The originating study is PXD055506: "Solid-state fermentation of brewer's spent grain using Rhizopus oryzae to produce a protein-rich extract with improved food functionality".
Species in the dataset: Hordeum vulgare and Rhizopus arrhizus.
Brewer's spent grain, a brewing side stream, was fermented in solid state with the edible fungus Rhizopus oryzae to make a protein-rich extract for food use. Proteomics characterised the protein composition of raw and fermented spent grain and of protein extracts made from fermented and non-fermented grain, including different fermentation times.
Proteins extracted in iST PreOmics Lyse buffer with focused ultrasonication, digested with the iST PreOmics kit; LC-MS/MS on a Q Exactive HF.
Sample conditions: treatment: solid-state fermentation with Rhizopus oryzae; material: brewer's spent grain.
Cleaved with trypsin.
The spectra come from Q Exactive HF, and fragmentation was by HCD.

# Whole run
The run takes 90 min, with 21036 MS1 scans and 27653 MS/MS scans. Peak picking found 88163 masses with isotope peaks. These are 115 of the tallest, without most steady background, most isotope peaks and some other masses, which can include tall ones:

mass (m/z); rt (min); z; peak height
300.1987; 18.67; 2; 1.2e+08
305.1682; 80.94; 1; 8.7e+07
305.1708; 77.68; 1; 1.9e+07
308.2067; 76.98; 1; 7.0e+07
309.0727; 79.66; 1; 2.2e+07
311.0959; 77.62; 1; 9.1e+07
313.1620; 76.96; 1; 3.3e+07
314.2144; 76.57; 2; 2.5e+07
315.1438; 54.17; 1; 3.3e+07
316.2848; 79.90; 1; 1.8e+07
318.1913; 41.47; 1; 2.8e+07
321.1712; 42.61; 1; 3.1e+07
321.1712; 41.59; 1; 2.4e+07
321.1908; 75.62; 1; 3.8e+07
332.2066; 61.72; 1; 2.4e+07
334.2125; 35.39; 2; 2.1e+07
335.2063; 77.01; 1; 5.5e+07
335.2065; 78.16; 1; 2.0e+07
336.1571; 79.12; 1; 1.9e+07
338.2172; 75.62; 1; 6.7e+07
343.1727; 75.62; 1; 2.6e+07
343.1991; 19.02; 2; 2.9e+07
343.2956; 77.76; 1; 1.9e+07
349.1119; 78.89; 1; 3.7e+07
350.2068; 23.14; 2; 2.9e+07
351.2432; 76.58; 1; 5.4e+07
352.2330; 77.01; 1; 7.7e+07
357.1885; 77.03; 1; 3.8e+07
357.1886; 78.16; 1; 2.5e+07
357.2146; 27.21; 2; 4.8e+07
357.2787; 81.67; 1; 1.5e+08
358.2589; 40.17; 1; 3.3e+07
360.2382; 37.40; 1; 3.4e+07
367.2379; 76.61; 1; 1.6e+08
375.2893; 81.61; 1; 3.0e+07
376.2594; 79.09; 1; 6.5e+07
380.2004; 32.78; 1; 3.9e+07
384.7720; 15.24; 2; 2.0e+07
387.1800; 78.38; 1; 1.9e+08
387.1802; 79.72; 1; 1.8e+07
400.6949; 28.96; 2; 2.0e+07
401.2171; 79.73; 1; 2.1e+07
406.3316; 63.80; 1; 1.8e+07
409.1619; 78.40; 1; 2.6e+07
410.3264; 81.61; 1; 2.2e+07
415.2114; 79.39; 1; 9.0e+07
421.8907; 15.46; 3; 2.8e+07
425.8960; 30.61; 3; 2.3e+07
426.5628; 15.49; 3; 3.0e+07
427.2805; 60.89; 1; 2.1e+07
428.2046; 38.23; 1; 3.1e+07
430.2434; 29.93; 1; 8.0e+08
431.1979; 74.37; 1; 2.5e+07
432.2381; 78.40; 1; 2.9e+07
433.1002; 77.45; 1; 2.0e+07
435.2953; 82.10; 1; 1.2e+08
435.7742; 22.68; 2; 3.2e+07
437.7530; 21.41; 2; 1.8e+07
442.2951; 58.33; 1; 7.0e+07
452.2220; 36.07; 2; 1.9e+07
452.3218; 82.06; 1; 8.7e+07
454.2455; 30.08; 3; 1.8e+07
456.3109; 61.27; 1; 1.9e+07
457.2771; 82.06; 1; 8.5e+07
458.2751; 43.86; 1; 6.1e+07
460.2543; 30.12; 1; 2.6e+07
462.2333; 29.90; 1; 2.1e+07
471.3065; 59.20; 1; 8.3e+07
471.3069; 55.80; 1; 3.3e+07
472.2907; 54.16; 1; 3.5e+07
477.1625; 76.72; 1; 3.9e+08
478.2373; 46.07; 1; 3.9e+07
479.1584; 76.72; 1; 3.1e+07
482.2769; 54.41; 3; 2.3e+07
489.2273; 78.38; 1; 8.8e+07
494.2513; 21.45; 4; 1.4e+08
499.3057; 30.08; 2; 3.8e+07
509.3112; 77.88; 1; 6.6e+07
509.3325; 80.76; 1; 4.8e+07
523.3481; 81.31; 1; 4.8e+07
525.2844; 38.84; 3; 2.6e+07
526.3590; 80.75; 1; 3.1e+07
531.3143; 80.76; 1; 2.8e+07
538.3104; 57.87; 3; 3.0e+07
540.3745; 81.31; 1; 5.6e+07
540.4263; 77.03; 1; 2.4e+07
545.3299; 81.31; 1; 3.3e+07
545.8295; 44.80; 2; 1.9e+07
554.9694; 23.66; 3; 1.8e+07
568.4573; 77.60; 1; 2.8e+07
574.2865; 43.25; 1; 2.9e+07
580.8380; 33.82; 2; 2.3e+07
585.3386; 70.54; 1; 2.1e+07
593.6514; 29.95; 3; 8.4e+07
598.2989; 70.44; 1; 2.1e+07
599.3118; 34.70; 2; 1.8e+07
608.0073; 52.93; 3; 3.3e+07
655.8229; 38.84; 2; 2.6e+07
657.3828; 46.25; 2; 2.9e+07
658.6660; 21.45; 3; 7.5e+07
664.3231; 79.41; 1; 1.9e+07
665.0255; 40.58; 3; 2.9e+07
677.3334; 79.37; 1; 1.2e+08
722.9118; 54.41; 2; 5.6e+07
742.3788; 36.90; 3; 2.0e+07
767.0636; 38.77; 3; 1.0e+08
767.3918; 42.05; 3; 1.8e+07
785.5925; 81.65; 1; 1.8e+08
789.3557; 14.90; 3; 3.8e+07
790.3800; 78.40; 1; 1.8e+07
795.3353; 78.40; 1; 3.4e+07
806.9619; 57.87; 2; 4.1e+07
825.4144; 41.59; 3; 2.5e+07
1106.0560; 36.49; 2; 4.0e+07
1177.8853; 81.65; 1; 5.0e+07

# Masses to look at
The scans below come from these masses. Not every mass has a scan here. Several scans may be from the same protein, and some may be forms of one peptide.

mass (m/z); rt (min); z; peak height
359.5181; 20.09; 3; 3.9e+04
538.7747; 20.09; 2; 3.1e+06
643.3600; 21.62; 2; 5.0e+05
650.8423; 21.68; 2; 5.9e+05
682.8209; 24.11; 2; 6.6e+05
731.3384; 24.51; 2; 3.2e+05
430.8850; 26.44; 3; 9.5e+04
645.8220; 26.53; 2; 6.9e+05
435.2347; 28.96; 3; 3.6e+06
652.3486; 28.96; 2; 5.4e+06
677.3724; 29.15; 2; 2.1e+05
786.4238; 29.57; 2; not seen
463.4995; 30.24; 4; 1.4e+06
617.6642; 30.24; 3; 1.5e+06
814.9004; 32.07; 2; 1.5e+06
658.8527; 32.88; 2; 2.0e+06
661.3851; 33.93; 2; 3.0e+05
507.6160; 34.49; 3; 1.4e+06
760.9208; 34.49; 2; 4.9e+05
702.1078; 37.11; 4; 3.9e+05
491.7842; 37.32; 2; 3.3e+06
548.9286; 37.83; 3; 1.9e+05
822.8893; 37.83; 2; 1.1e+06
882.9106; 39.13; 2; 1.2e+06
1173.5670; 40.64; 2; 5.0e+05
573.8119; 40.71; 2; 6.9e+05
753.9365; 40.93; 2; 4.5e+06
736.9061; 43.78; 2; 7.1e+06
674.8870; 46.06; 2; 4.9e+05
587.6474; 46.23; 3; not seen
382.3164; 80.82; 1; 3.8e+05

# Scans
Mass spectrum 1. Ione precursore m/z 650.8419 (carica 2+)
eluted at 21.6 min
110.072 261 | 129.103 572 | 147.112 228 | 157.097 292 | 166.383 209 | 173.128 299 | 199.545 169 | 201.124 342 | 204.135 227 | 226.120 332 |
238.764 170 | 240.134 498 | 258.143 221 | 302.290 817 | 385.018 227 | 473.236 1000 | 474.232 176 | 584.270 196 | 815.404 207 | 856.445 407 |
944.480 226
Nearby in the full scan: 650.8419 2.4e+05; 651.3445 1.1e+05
ID: GVTVETIQPGDGK
P(correct): 99%
Fragment ions: 473.24 [y5], 129.10 [a2], 240.13 [b3-H2O], 201.12 [int(VT)], 226.12 [int(QP)], 173.13 [int(VT-CO)], 157.10 [b2], 147.11 [y1], 204.14 [y2], 944.48 [y9], 258.14 [b3], 584.27 [y6-NH3]

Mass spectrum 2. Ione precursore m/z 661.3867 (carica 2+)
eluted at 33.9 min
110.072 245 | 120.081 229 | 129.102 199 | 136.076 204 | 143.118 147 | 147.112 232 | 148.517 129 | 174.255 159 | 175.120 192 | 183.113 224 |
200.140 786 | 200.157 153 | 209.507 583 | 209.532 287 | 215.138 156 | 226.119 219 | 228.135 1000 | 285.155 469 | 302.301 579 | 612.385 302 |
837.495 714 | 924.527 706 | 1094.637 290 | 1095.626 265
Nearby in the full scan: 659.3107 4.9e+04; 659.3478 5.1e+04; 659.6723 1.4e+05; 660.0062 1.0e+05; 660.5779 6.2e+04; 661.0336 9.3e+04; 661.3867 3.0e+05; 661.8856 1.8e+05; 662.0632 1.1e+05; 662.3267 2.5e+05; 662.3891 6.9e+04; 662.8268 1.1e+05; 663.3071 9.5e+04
ID: NLGISPQPINLR
P(correct): 99%
Fragment ions: 228.14 [b2], 200.14 [a2], 837.50 [y7], 924.53 [y8], 285.16 [b3], 612.39 [y5], 1094.64 [y10], 226.12 [int(PQ)], 175.12 [y1]

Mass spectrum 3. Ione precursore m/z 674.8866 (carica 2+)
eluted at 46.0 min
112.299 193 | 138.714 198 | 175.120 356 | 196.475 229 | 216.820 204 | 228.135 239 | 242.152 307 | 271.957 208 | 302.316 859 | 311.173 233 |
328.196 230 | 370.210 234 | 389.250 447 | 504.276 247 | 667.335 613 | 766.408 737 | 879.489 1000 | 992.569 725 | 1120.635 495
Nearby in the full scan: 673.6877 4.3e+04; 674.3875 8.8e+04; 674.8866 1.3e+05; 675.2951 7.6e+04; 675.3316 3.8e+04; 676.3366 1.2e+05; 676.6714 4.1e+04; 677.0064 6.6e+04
ID: GAVGAILVYDITR with an M+1 precursor
P(correct): 98%
Fragment ions: 879.49 [y7], 766.41 [y6], 992.57 [y8], 667.34 [y5], 1120.64 [y10], 389.25 [y3], 175.12 [y1], 242.15 [int(GAI)], 504.28 [y4], 228.14 [b3]

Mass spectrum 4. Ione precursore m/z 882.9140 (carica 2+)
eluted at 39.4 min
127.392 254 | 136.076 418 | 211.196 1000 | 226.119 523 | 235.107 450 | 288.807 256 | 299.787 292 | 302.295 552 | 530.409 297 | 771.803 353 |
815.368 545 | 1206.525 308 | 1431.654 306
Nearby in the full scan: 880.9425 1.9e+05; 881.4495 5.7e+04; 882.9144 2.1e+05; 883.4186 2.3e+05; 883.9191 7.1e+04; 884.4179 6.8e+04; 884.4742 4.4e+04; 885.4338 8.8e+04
ID: YAVPQEVYEYYNAR
P(correct): 90%
Fragment ions: 815.37 [y6], 235.11 [b2], 136.08 [Imm-Y], 1206.53 [y9], 1431.65 [y11]

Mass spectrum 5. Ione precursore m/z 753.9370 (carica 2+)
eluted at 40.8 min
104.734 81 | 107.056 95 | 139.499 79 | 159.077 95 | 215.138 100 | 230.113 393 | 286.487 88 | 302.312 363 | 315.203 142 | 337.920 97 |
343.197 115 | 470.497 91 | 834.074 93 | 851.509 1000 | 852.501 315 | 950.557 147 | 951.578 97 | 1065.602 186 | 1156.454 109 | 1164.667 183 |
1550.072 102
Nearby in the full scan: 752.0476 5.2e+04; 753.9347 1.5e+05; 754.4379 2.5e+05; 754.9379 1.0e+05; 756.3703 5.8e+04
ID: TGAIVDVPVGPGVLGR
P(correct): 90%
Fragment ions: 851.51 [y9], 230.11 [b3], 1065.60 [y11], 1164.67 [y12], 315.20 [a4], 343.20 [b4], 159.08 [b2]

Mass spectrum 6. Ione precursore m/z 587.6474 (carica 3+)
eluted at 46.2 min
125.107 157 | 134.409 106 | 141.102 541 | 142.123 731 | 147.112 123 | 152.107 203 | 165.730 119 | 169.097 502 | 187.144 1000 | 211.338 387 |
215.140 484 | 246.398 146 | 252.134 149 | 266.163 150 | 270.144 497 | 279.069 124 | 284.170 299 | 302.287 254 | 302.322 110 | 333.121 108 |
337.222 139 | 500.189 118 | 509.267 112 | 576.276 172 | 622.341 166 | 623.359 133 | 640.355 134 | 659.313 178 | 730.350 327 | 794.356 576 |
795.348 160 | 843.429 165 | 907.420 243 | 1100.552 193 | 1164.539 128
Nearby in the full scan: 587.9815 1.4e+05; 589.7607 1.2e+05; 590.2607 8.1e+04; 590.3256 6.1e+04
ID: LTPATLGSLIAM(+15.99)YEHK
P(correct): 90%
Fragment ions: 187.14 [a2], 794.36 [y6], 270.14 [int(TPA)], 215.14 [b2], 730.35 [y6-CH4SO], 284.17 [y2], 907.42 [y7], 659.31 [y5-CH4SO], 576.28 [y4], 843.43 [y7-CH4SO], 252.13 [int(TPA-H2O)], 147.11 [y1]

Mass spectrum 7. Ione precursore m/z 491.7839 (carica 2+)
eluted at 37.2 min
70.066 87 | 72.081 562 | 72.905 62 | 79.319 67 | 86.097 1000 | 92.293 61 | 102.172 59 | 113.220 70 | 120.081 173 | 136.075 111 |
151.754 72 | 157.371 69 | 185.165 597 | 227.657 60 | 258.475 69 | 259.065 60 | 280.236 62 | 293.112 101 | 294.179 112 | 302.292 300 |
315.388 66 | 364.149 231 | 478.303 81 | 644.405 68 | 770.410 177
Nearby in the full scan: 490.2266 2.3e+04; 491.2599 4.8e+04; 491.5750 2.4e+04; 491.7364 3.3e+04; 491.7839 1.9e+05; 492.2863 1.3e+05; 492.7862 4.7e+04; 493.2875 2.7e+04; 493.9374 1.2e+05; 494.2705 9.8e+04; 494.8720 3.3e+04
ID: VIYEALFK
P(correct): 40%
Fragment ions: 86.10 [Imm-L/I], 185.17 [a2], 72.08 [Imm-V], 364.15 [int(YEA)], 770.41 [y6], 120.08 [Imm-F], 294.18 [y2], 136.08 [Imm-Y], 293.11 [int(YE)], 478.30 [y4]

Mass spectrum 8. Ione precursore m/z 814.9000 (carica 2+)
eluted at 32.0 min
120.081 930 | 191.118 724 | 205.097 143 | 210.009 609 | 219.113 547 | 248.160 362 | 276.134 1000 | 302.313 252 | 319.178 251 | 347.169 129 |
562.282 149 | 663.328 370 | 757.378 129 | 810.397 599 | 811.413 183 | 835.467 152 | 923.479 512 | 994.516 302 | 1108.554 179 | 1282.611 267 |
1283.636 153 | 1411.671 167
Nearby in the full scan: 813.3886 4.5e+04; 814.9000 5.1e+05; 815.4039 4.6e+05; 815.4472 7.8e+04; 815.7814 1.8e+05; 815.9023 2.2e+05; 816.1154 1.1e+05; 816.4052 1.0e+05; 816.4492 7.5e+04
ID: AFGASSNALFTNAETK
P(correct): 99%
Fragment ions: 276.13 [b3], 120.08 [Imm-F], 191.12 [a2], 810.40 [y7], 219.11 [b2], 923.48 [y8], 663.33 [y6], 248.16 [y2], 994.52 [y9], 1282.61 [y12], 319.18 [a4], 1108.55 [y10], 562.28 [y5], 205.10 [int(FG)], 347.17 [b4]

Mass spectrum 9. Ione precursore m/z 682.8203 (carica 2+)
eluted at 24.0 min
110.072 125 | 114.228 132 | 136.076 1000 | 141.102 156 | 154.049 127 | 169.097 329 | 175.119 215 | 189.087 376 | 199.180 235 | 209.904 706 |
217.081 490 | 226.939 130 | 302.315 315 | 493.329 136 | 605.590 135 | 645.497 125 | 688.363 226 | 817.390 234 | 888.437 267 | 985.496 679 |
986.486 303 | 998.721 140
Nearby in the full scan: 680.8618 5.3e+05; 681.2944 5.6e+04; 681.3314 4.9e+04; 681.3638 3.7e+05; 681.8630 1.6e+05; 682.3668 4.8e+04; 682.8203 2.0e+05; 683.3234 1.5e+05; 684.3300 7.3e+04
ID: SEYPAEAAEIER
P(correct): 99%
Fragment ions: 136.08 [Imm-Y], 985.50 [y9], 217.08 [b2], 189.09 [a2], 169.10 [int(PA)], 888.44 [y8], 688.36 [y6], 175.12 [y1], 141.10 [int(PA-CO)]

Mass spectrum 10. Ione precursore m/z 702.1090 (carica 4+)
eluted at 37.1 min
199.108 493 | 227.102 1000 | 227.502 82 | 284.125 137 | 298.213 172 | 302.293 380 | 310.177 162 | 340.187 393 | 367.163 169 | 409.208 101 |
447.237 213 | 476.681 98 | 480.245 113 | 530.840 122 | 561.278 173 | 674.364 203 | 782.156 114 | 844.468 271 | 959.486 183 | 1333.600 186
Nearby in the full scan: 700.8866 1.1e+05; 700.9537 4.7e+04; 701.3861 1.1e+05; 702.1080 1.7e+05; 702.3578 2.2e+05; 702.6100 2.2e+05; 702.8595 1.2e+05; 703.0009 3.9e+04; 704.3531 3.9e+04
ID: AILPELSAPGEVASHDASTN(+0.98)GLINHYK
P(correct): 90%
Fragment ions: 340.19 [int(LPE)], 844.47 [y7], 447.24 [y3], 674.36 [y5], 959.49 [y8], 561.28 [y4], 298.21 [b3], 310.18 [y2], 284.13 [int(PGE)], 480.25 [y8^2]

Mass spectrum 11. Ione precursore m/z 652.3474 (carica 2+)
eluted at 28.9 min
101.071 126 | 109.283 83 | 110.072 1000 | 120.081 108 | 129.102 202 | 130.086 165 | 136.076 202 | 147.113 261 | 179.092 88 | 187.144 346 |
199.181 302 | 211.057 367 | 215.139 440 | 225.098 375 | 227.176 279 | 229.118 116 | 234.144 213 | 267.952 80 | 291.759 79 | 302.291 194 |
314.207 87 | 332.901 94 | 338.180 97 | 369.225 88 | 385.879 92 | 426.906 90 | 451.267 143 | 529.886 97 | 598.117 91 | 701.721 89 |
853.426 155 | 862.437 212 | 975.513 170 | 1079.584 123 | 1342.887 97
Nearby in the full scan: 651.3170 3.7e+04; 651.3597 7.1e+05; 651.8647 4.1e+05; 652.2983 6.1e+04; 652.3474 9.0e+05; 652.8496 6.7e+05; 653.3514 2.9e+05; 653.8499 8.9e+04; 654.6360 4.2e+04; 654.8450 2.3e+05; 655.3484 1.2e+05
ID: HSLIIYDDLSK
P(correct): 99%
Fragment ions: 110.07 [Imm-H], 225.10 [b2], 199.18 [int(LI-CO)], 227.18 [int(LI)], 147.11 [y1], 234.14 [y2], 129.10 [y1-H2O], 136.08 [Imm-Y], 130.09 [y1-NH3], 853.43 [y7], 451.27 [b4], 1079.58 [y9], 229.12 [int(DL)], 338.18 [b3], 314.21 [int(SLI)]

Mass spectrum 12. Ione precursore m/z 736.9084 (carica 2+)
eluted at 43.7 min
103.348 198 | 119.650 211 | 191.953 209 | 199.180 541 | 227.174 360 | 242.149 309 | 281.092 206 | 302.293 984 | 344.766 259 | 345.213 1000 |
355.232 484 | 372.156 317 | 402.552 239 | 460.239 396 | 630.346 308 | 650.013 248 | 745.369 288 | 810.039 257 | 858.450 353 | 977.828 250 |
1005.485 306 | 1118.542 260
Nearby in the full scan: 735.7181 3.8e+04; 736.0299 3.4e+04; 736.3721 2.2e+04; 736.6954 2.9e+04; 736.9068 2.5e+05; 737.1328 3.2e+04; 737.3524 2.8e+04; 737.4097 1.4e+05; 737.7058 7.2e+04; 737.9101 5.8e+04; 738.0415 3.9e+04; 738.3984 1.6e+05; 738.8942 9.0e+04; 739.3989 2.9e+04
ID: ILQLM(+15.99)LDGIDPTK
P(correct): 99%
Fragment ions: 345.21 [y3], 199.18 [a2], 355.23 [b3], 460.24 [y4], 227.17 [b2], 858.45 [y8], 242.15 [int(LQ)], 630.35 [y6], 1005.49 [y9], 745.37 [y7]

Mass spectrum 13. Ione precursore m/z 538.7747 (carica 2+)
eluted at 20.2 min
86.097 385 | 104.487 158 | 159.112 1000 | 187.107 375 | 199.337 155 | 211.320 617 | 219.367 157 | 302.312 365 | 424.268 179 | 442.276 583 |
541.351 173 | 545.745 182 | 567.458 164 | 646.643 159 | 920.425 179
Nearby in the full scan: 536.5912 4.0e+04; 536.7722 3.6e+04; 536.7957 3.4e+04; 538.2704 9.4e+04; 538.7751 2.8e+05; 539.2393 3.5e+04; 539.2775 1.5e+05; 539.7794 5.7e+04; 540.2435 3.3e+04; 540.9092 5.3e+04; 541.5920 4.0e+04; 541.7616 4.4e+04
ID: SVDSM(+15.99)VPIGR
P(correct): 90%
Fragment ions: 159.11 [a2], 442.28 [y4], 86.10 [Imm-L/I], 187.11 [b2], 424.27 [y4-H2O], 541.35 [y5]

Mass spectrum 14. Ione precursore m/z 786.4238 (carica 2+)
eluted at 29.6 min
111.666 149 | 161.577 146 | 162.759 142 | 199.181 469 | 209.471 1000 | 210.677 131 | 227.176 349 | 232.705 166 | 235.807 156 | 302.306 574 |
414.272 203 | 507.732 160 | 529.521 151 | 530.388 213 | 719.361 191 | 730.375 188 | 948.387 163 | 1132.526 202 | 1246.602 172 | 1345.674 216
ID: LIVNGNEIQVSTER
P(correct): 60%
Fragment ions: 199.18 [a2], 227.18 [b2], 1345.67 [y12], 719.36 [y6], 1246.60 [y11]

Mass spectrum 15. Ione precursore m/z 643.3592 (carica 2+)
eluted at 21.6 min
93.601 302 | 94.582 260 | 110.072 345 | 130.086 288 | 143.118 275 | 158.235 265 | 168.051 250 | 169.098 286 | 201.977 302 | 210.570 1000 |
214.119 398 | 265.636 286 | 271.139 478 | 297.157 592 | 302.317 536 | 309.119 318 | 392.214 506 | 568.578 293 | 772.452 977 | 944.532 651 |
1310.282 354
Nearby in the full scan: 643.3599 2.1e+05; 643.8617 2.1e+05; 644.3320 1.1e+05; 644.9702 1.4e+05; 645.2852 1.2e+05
ID: VNGATAPIGISASK
P(correct): 90%
Fragment ions: 772.45 [y8], 944.53 [y10], 392.21 [y4], 271.14 [b3], 214.12 [b2], 130.09 [y1-NH3]

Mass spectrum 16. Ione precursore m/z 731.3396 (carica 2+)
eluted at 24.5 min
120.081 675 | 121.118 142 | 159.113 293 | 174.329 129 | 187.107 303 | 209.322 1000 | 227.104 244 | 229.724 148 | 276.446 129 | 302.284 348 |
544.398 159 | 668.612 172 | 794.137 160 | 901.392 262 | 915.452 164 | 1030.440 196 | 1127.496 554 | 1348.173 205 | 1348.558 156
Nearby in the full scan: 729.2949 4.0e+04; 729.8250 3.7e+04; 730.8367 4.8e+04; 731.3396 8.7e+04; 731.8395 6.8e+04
ID: SVFPETYSSSNSR with an M+1 precursor
P(correct): 90%
Fragment ions: 120.08 [Imm-F], 1127.50 [y10], 187.11 [b2], 159.11 [a2], 901.39 [y8], 227.10 [int(PE)], 1030.44 [y9]

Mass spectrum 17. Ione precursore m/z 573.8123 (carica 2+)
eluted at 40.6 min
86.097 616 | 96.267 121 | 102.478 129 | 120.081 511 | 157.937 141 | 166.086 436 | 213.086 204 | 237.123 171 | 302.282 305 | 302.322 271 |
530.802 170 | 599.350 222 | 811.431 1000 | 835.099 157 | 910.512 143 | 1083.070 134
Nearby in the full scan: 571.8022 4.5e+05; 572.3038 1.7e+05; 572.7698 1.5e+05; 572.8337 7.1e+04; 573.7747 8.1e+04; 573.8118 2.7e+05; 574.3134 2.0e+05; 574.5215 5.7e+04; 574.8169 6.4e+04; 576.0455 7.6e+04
ID: RLESLPDVAF
P(correct): 90%
Fragment ions: 811.43 [b7], 86.10 [Imm-L/I], 120.08 [Imm-F], 166.09 [y1], 599.35 [b5], 213.09 [int(PD)], 237.12 [y2]

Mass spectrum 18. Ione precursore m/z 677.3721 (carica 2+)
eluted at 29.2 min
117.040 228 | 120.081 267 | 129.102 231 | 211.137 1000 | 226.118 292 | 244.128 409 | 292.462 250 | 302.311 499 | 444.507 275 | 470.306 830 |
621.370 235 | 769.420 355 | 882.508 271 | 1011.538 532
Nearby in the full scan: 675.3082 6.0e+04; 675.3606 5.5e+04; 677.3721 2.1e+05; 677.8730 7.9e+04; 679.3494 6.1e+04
ID: VSGVEISPDPVVR
P(correct): 90%
Fragment ions: 470.31 [y4], 1011.54 [y9], 244.13 [b3], 769.42 [b8], 226.12 [b3-H2O], 882.51 [y8]

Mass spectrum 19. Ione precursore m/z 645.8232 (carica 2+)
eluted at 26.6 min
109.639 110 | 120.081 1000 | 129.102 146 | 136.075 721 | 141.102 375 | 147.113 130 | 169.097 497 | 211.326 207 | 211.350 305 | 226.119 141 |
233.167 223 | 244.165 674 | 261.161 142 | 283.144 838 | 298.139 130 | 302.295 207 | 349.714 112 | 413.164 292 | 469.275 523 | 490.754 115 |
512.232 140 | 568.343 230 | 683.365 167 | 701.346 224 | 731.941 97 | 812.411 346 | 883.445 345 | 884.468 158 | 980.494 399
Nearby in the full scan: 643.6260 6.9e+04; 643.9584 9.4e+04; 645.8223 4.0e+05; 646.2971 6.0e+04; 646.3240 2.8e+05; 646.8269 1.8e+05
ID: FYPAEDVPQPK
P(correct): 99%
Fragment ions: 120.08 [Imm-F], 283.14 [a2], 136.08 [Imm-Y], 244.17 [y2], 469.28 [y4], 169.10 [int(PA)], 980.49 [y9], 141.10 [int(PA-CO)], 812.41 [y7], 883.45 [y8], 413.16 [int(PAED)], 568.34 [y5], 683.37 [y6], 129.10 [y1-H2O], 226.12 [int(PQ)], 512.23 [int(PAEDV)], 298.14 [int(PAE)], 147.11 [y1], 490.75 [y9^2]

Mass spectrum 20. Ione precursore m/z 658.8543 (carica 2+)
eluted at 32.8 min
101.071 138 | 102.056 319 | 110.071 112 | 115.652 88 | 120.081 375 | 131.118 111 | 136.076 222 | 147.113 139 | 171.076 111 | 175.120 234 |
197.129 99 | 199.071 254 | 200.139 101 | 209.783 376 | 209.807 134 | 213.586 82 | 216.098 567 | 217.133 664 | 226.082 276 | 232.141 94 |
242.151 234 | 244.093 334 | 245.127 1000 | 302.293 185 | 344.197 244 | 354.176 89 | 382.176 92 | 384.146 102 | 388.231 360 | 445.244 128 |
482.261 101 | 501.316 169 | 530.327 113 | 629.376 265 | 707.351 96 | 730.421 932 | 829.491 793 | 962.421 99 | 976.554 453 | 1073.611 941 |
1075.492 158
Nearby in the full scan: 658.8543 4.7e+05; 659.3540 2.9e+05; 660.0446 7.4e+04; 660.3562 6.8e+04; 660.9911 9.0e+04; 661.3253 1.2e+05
ID: NEPFVTQIGVGR
P(correct): 99%
Fragment ions: 245.13 [int(PF)], 1073.61 [y10], 730.42 [y7], 829.49 [y8], 217.13 [int(PF-CO)], 216.10 [a2], 976.55 [y9], 120.08 [Imm-F], 388.23 [y4], 244.09 [b2], 102.06 [Imm-E], 226.08 [b2-H2O], 629.38 [y6], 344.20 [int(PFV)], 175.12 [y1], 242.15 [int(QI)], 501.32 [y5], 101.07 [Imm-Q], 445.24 [int(PFVT)], 232.14 [y2]

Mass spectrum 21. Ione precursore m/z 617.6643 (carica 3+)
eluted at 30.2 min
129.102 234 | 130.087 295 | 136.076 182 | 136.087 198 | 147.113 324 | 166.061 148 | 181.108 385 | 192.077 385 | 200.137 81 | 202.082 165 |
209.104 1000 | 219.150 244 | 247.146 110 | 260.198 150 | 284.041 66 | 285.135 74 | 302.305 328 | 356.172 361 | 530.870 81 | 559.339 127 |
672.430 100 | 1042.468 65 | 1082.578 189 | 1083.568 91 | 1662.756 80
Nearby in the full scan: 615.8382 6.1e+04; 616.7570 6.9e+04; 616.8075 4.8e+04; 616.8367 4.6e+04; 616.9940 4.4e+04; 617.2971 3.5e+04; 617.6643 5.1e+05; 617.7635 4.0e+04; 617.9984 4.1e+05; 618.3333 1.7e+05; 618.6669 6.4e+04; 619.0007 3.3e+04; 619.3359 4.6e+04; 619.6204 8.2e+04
ID: AHFVSNIDGTHIAEVLK
P(correct): 90%
Fragment ions: 209.10 [b2], 181.11 [a2], 356.17 [b3], 147.11 [y1], 130.09 [y1-NH3], 219.15 [int(FV-CO)], 129.10 [y1-H2O], 1082.58 [y10], 202.08 [int(SN)], 260.20 [y2], 247.15 [int(FV)], 672.43 [y6], 285.14 [int(HF)]

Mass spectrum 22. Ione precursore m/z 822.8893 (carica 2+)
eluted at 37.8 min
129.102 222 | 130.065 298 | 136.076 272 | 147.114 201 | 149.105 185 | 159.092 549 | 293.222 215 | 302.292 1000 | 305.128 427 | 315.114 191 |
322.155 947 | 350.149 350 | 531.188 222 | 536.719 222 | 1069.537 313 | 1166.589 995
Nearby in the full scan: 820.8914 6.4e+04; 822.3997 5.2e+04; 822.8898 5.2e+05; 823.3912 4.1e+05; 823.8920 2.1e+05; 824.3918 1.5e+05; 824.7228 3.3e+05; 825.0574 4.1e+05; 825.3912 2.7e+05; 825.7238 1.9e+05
ID: WYEPPSNFVYNTK
P(correct): 90%
Fragment ions: 1166.59 [y10], 322.16 [a2], 159.09 [Imm-W], 350.15 [b2], 1069.54 [y9], 136.08 [Imm-Y], 129.10 [y1-H2O], 147.11 [y1]

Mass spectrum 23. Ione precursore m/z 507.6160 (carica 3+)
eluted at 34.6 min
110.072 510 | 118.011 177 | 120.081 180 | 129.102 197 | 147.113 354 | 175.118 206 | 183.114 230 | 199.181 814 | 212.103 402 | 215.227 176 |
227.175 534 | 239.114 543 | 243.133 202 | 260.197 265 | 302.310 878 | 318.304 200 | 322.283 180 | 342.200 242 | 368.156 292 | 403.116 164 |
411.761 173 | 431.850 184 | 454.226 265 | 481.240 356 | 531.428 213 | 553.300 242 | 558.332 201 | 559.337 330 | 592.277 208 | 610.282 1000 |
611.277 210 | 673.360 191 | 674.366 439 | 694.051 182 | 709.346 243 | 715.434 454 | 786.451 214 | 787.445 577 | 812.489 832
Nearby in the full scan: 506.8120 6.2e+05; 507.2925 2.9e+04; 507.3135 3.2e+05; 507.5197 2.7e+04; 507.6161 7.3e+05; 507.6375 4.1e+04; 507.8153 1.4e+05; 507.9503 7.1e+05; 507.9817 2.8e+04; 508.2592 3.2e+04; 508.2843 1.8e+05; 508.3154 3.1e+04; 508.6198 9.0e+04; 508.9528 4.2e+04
ID: HTELEVPNLEVIK
P(correct): 99%
Fragment ions: 610.28 [b5], 812.49 [y7], 239.11 [b2], 110.07 [Imm-H], 715.43 [y6], 481.24 [b4], 147.11 [y1], 368.16 [b3], 260.20 [y2], 454.23 [int(PNLE)], 709.35 [b6], 553.30 [int(PNLEV)], 342.20 [int(LEV)], 592.28 [b5-H2O], 129.10 [y1-H2O]

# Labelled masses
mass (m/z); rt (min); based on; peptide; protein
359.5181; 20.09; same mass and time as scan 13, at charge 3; SVDSM(+15.99)VPIGR; ATP synthase subunit alpha (A0A9P6XFD3)
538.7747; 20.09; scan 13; SVDSM(+15.99)VPIGR; ATP synthase subunit alpha (A0A9P6XFD3)
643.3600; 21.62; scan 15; VNGATAPIGISASK; KOW domain-containing protein (A0A9P7C442)
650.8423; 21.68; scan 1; GVTVETIQPGDGK; peptidylprolyl isomerase (A0A9P6Y2V2)
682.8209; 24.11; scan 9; SEYPAEAAEIER; transketolase (A0A9P6YIF6)
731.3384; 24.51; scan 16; SVFPETYSSSNSR with an M+1 precursor; Cysteine proteinase 1, mitochondrial (A0A9P6YIW5)
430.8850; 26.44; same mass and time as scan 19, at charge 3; FYPAEDVPQPK; 60S ribosomal protein L6 (A0A9P7BV97)
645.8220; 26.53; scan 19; FYPAEDVPQPK; 60S ribosomal protein L6 (A0A9P7BV97)
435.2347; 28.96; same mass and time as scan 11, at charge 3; HSLIIYDDLSK; ATP synthase subunit alpha (A0A9P6XFD3)
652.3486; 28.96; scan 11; HSLIIYDDLSK; ATP synthase subunit alpha (A0A9P6XFD3)
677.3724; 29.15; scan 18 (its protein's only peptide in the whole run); VSGVEISPDPVVR; MD-2-related lipid-recognition domain-containing protein (A0A8I6YM43) (rests on one peptide)
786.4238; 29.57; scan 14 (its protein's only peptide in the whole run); LIVNGNEIQVSTER (uncertain); Glyceraldehyde 3-phosphate dehydrogenase NAD(P) binding domain-containing protein (A0A9P7C691), if the peptide is right (rests on one peptide)
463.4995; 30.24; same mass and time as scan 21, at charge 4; AHFVSNIDGTHIAEVLK; Glucose-6-phosphate isomerase (A0A9P6Y7U0)
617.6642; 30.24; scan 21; AHFVSNIDGTHIAEVLK; Glucose-6-phosphate isomerase (A0A9P6Y7U0)
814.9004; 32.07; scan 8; AFGASSNALFTNAETK; ATP synthase subunit gamma (A0A9P6X997)
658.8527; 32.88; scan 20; NEPFVTQIGVGR; peptidylprolyl isomerase (A0A9P6Y2V2)
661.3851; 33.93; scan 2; NLGISPQPINLR; Vacuolar protein sorting-associated protein 1 (A0A9P7C925)
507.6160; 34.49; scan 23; HTELEVPNLEVIK; Plectin/eS10 N-terminal domain-containing protein (A0A9P7CAX5)
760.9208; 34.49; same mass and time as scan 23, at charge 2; HTELEVPNLEVIK; Plectin/eS10 N-terminal domain-containing protein (A0A9P7CAX5)
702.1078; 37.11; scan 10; AILPELSAPGEVASHDASTN(+0.98)GLINHYK; Glucose-6-phosphate isomerase (A0A9P6Y7U0)
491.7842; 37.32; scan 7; VIYEALFK (only a guess); Plectin/eS10 N-terminal domain-containing protein (A0A9P7CAX5), if the peptide is right
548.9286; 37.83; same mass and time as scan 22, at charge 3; WYEPPSNFVYNTK; chitin deacetylase (A0A9P6Y4E9)
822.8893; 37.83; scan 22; WYEPPSNFVYNTK; chitin deacetylase (A0A9P6Y4E9)
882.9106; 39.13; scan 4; YAVPQEVYEYYNAR; transketolase (A0A9P6YIF6)
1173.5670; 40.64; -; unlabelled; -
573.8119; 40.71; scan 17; RLESLPDVAF; Aspartic proteinase oryzasin-1 (A0A8I6XYT6)
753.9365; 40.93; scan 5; TGAIVDVPVGPGVLGR; ATP synthase subunit alpha (A0A9P6XFD3)
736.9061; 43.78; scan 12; ILQLM(+15.99)LDGIDPTK; Aspartic proteinase oryzasin-1 (A0A8I6XYT6)
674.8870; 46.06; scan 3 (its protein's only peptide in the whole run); GAVGAILVYDITR with an M+1 precursor; Amidohydrolase-related domain-containing protein (A0A9P6YJC0) (rests on one peptide)
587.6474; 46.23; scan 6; LTPATLGSLIAM(+15.99)YEHK; Glucose-6-phosphate isomerase (A0A9P6Y7U0)
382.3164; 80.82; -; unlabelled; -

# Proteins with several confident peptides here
- Scans 1 and 20: 2 peptides of peptidylprolyl isomerase (G6F51_010382, A0A9P6Y2V2). These scans cover residues 2-14 and 44-55 of its 108 residues.
- Scans 4 and 9: 2 peptides of transketolase (G6F51_003477, A0A9P6YIF6). These scans cover residues 287-300 and 320-331 of its 678 residues.
- Scans 5, 11 and 13: 3 peptides of ATP synthase subunit alpha (G6F64_003234, A0A9P6XFD3). These scans cover residues 129-144, 190-199 and 301-311 of its 547 residues.
- Scans 6, 10 and 21: 3 peptides of Glucose-6-phosphate isomerase (G6F51_007814, A0A9P6Y7U0). These scans cover residues 184-200, 480-495 and 522-548 of its 554 residues.
- Scans 12 and 17: 2 peptides of Aspartic proteinase oryzasin-1 (LOC123404415, A0A8I6XYT6, Hordeum vulgare). These scans cover residues 332-344 and 427-436 of its 506 residues.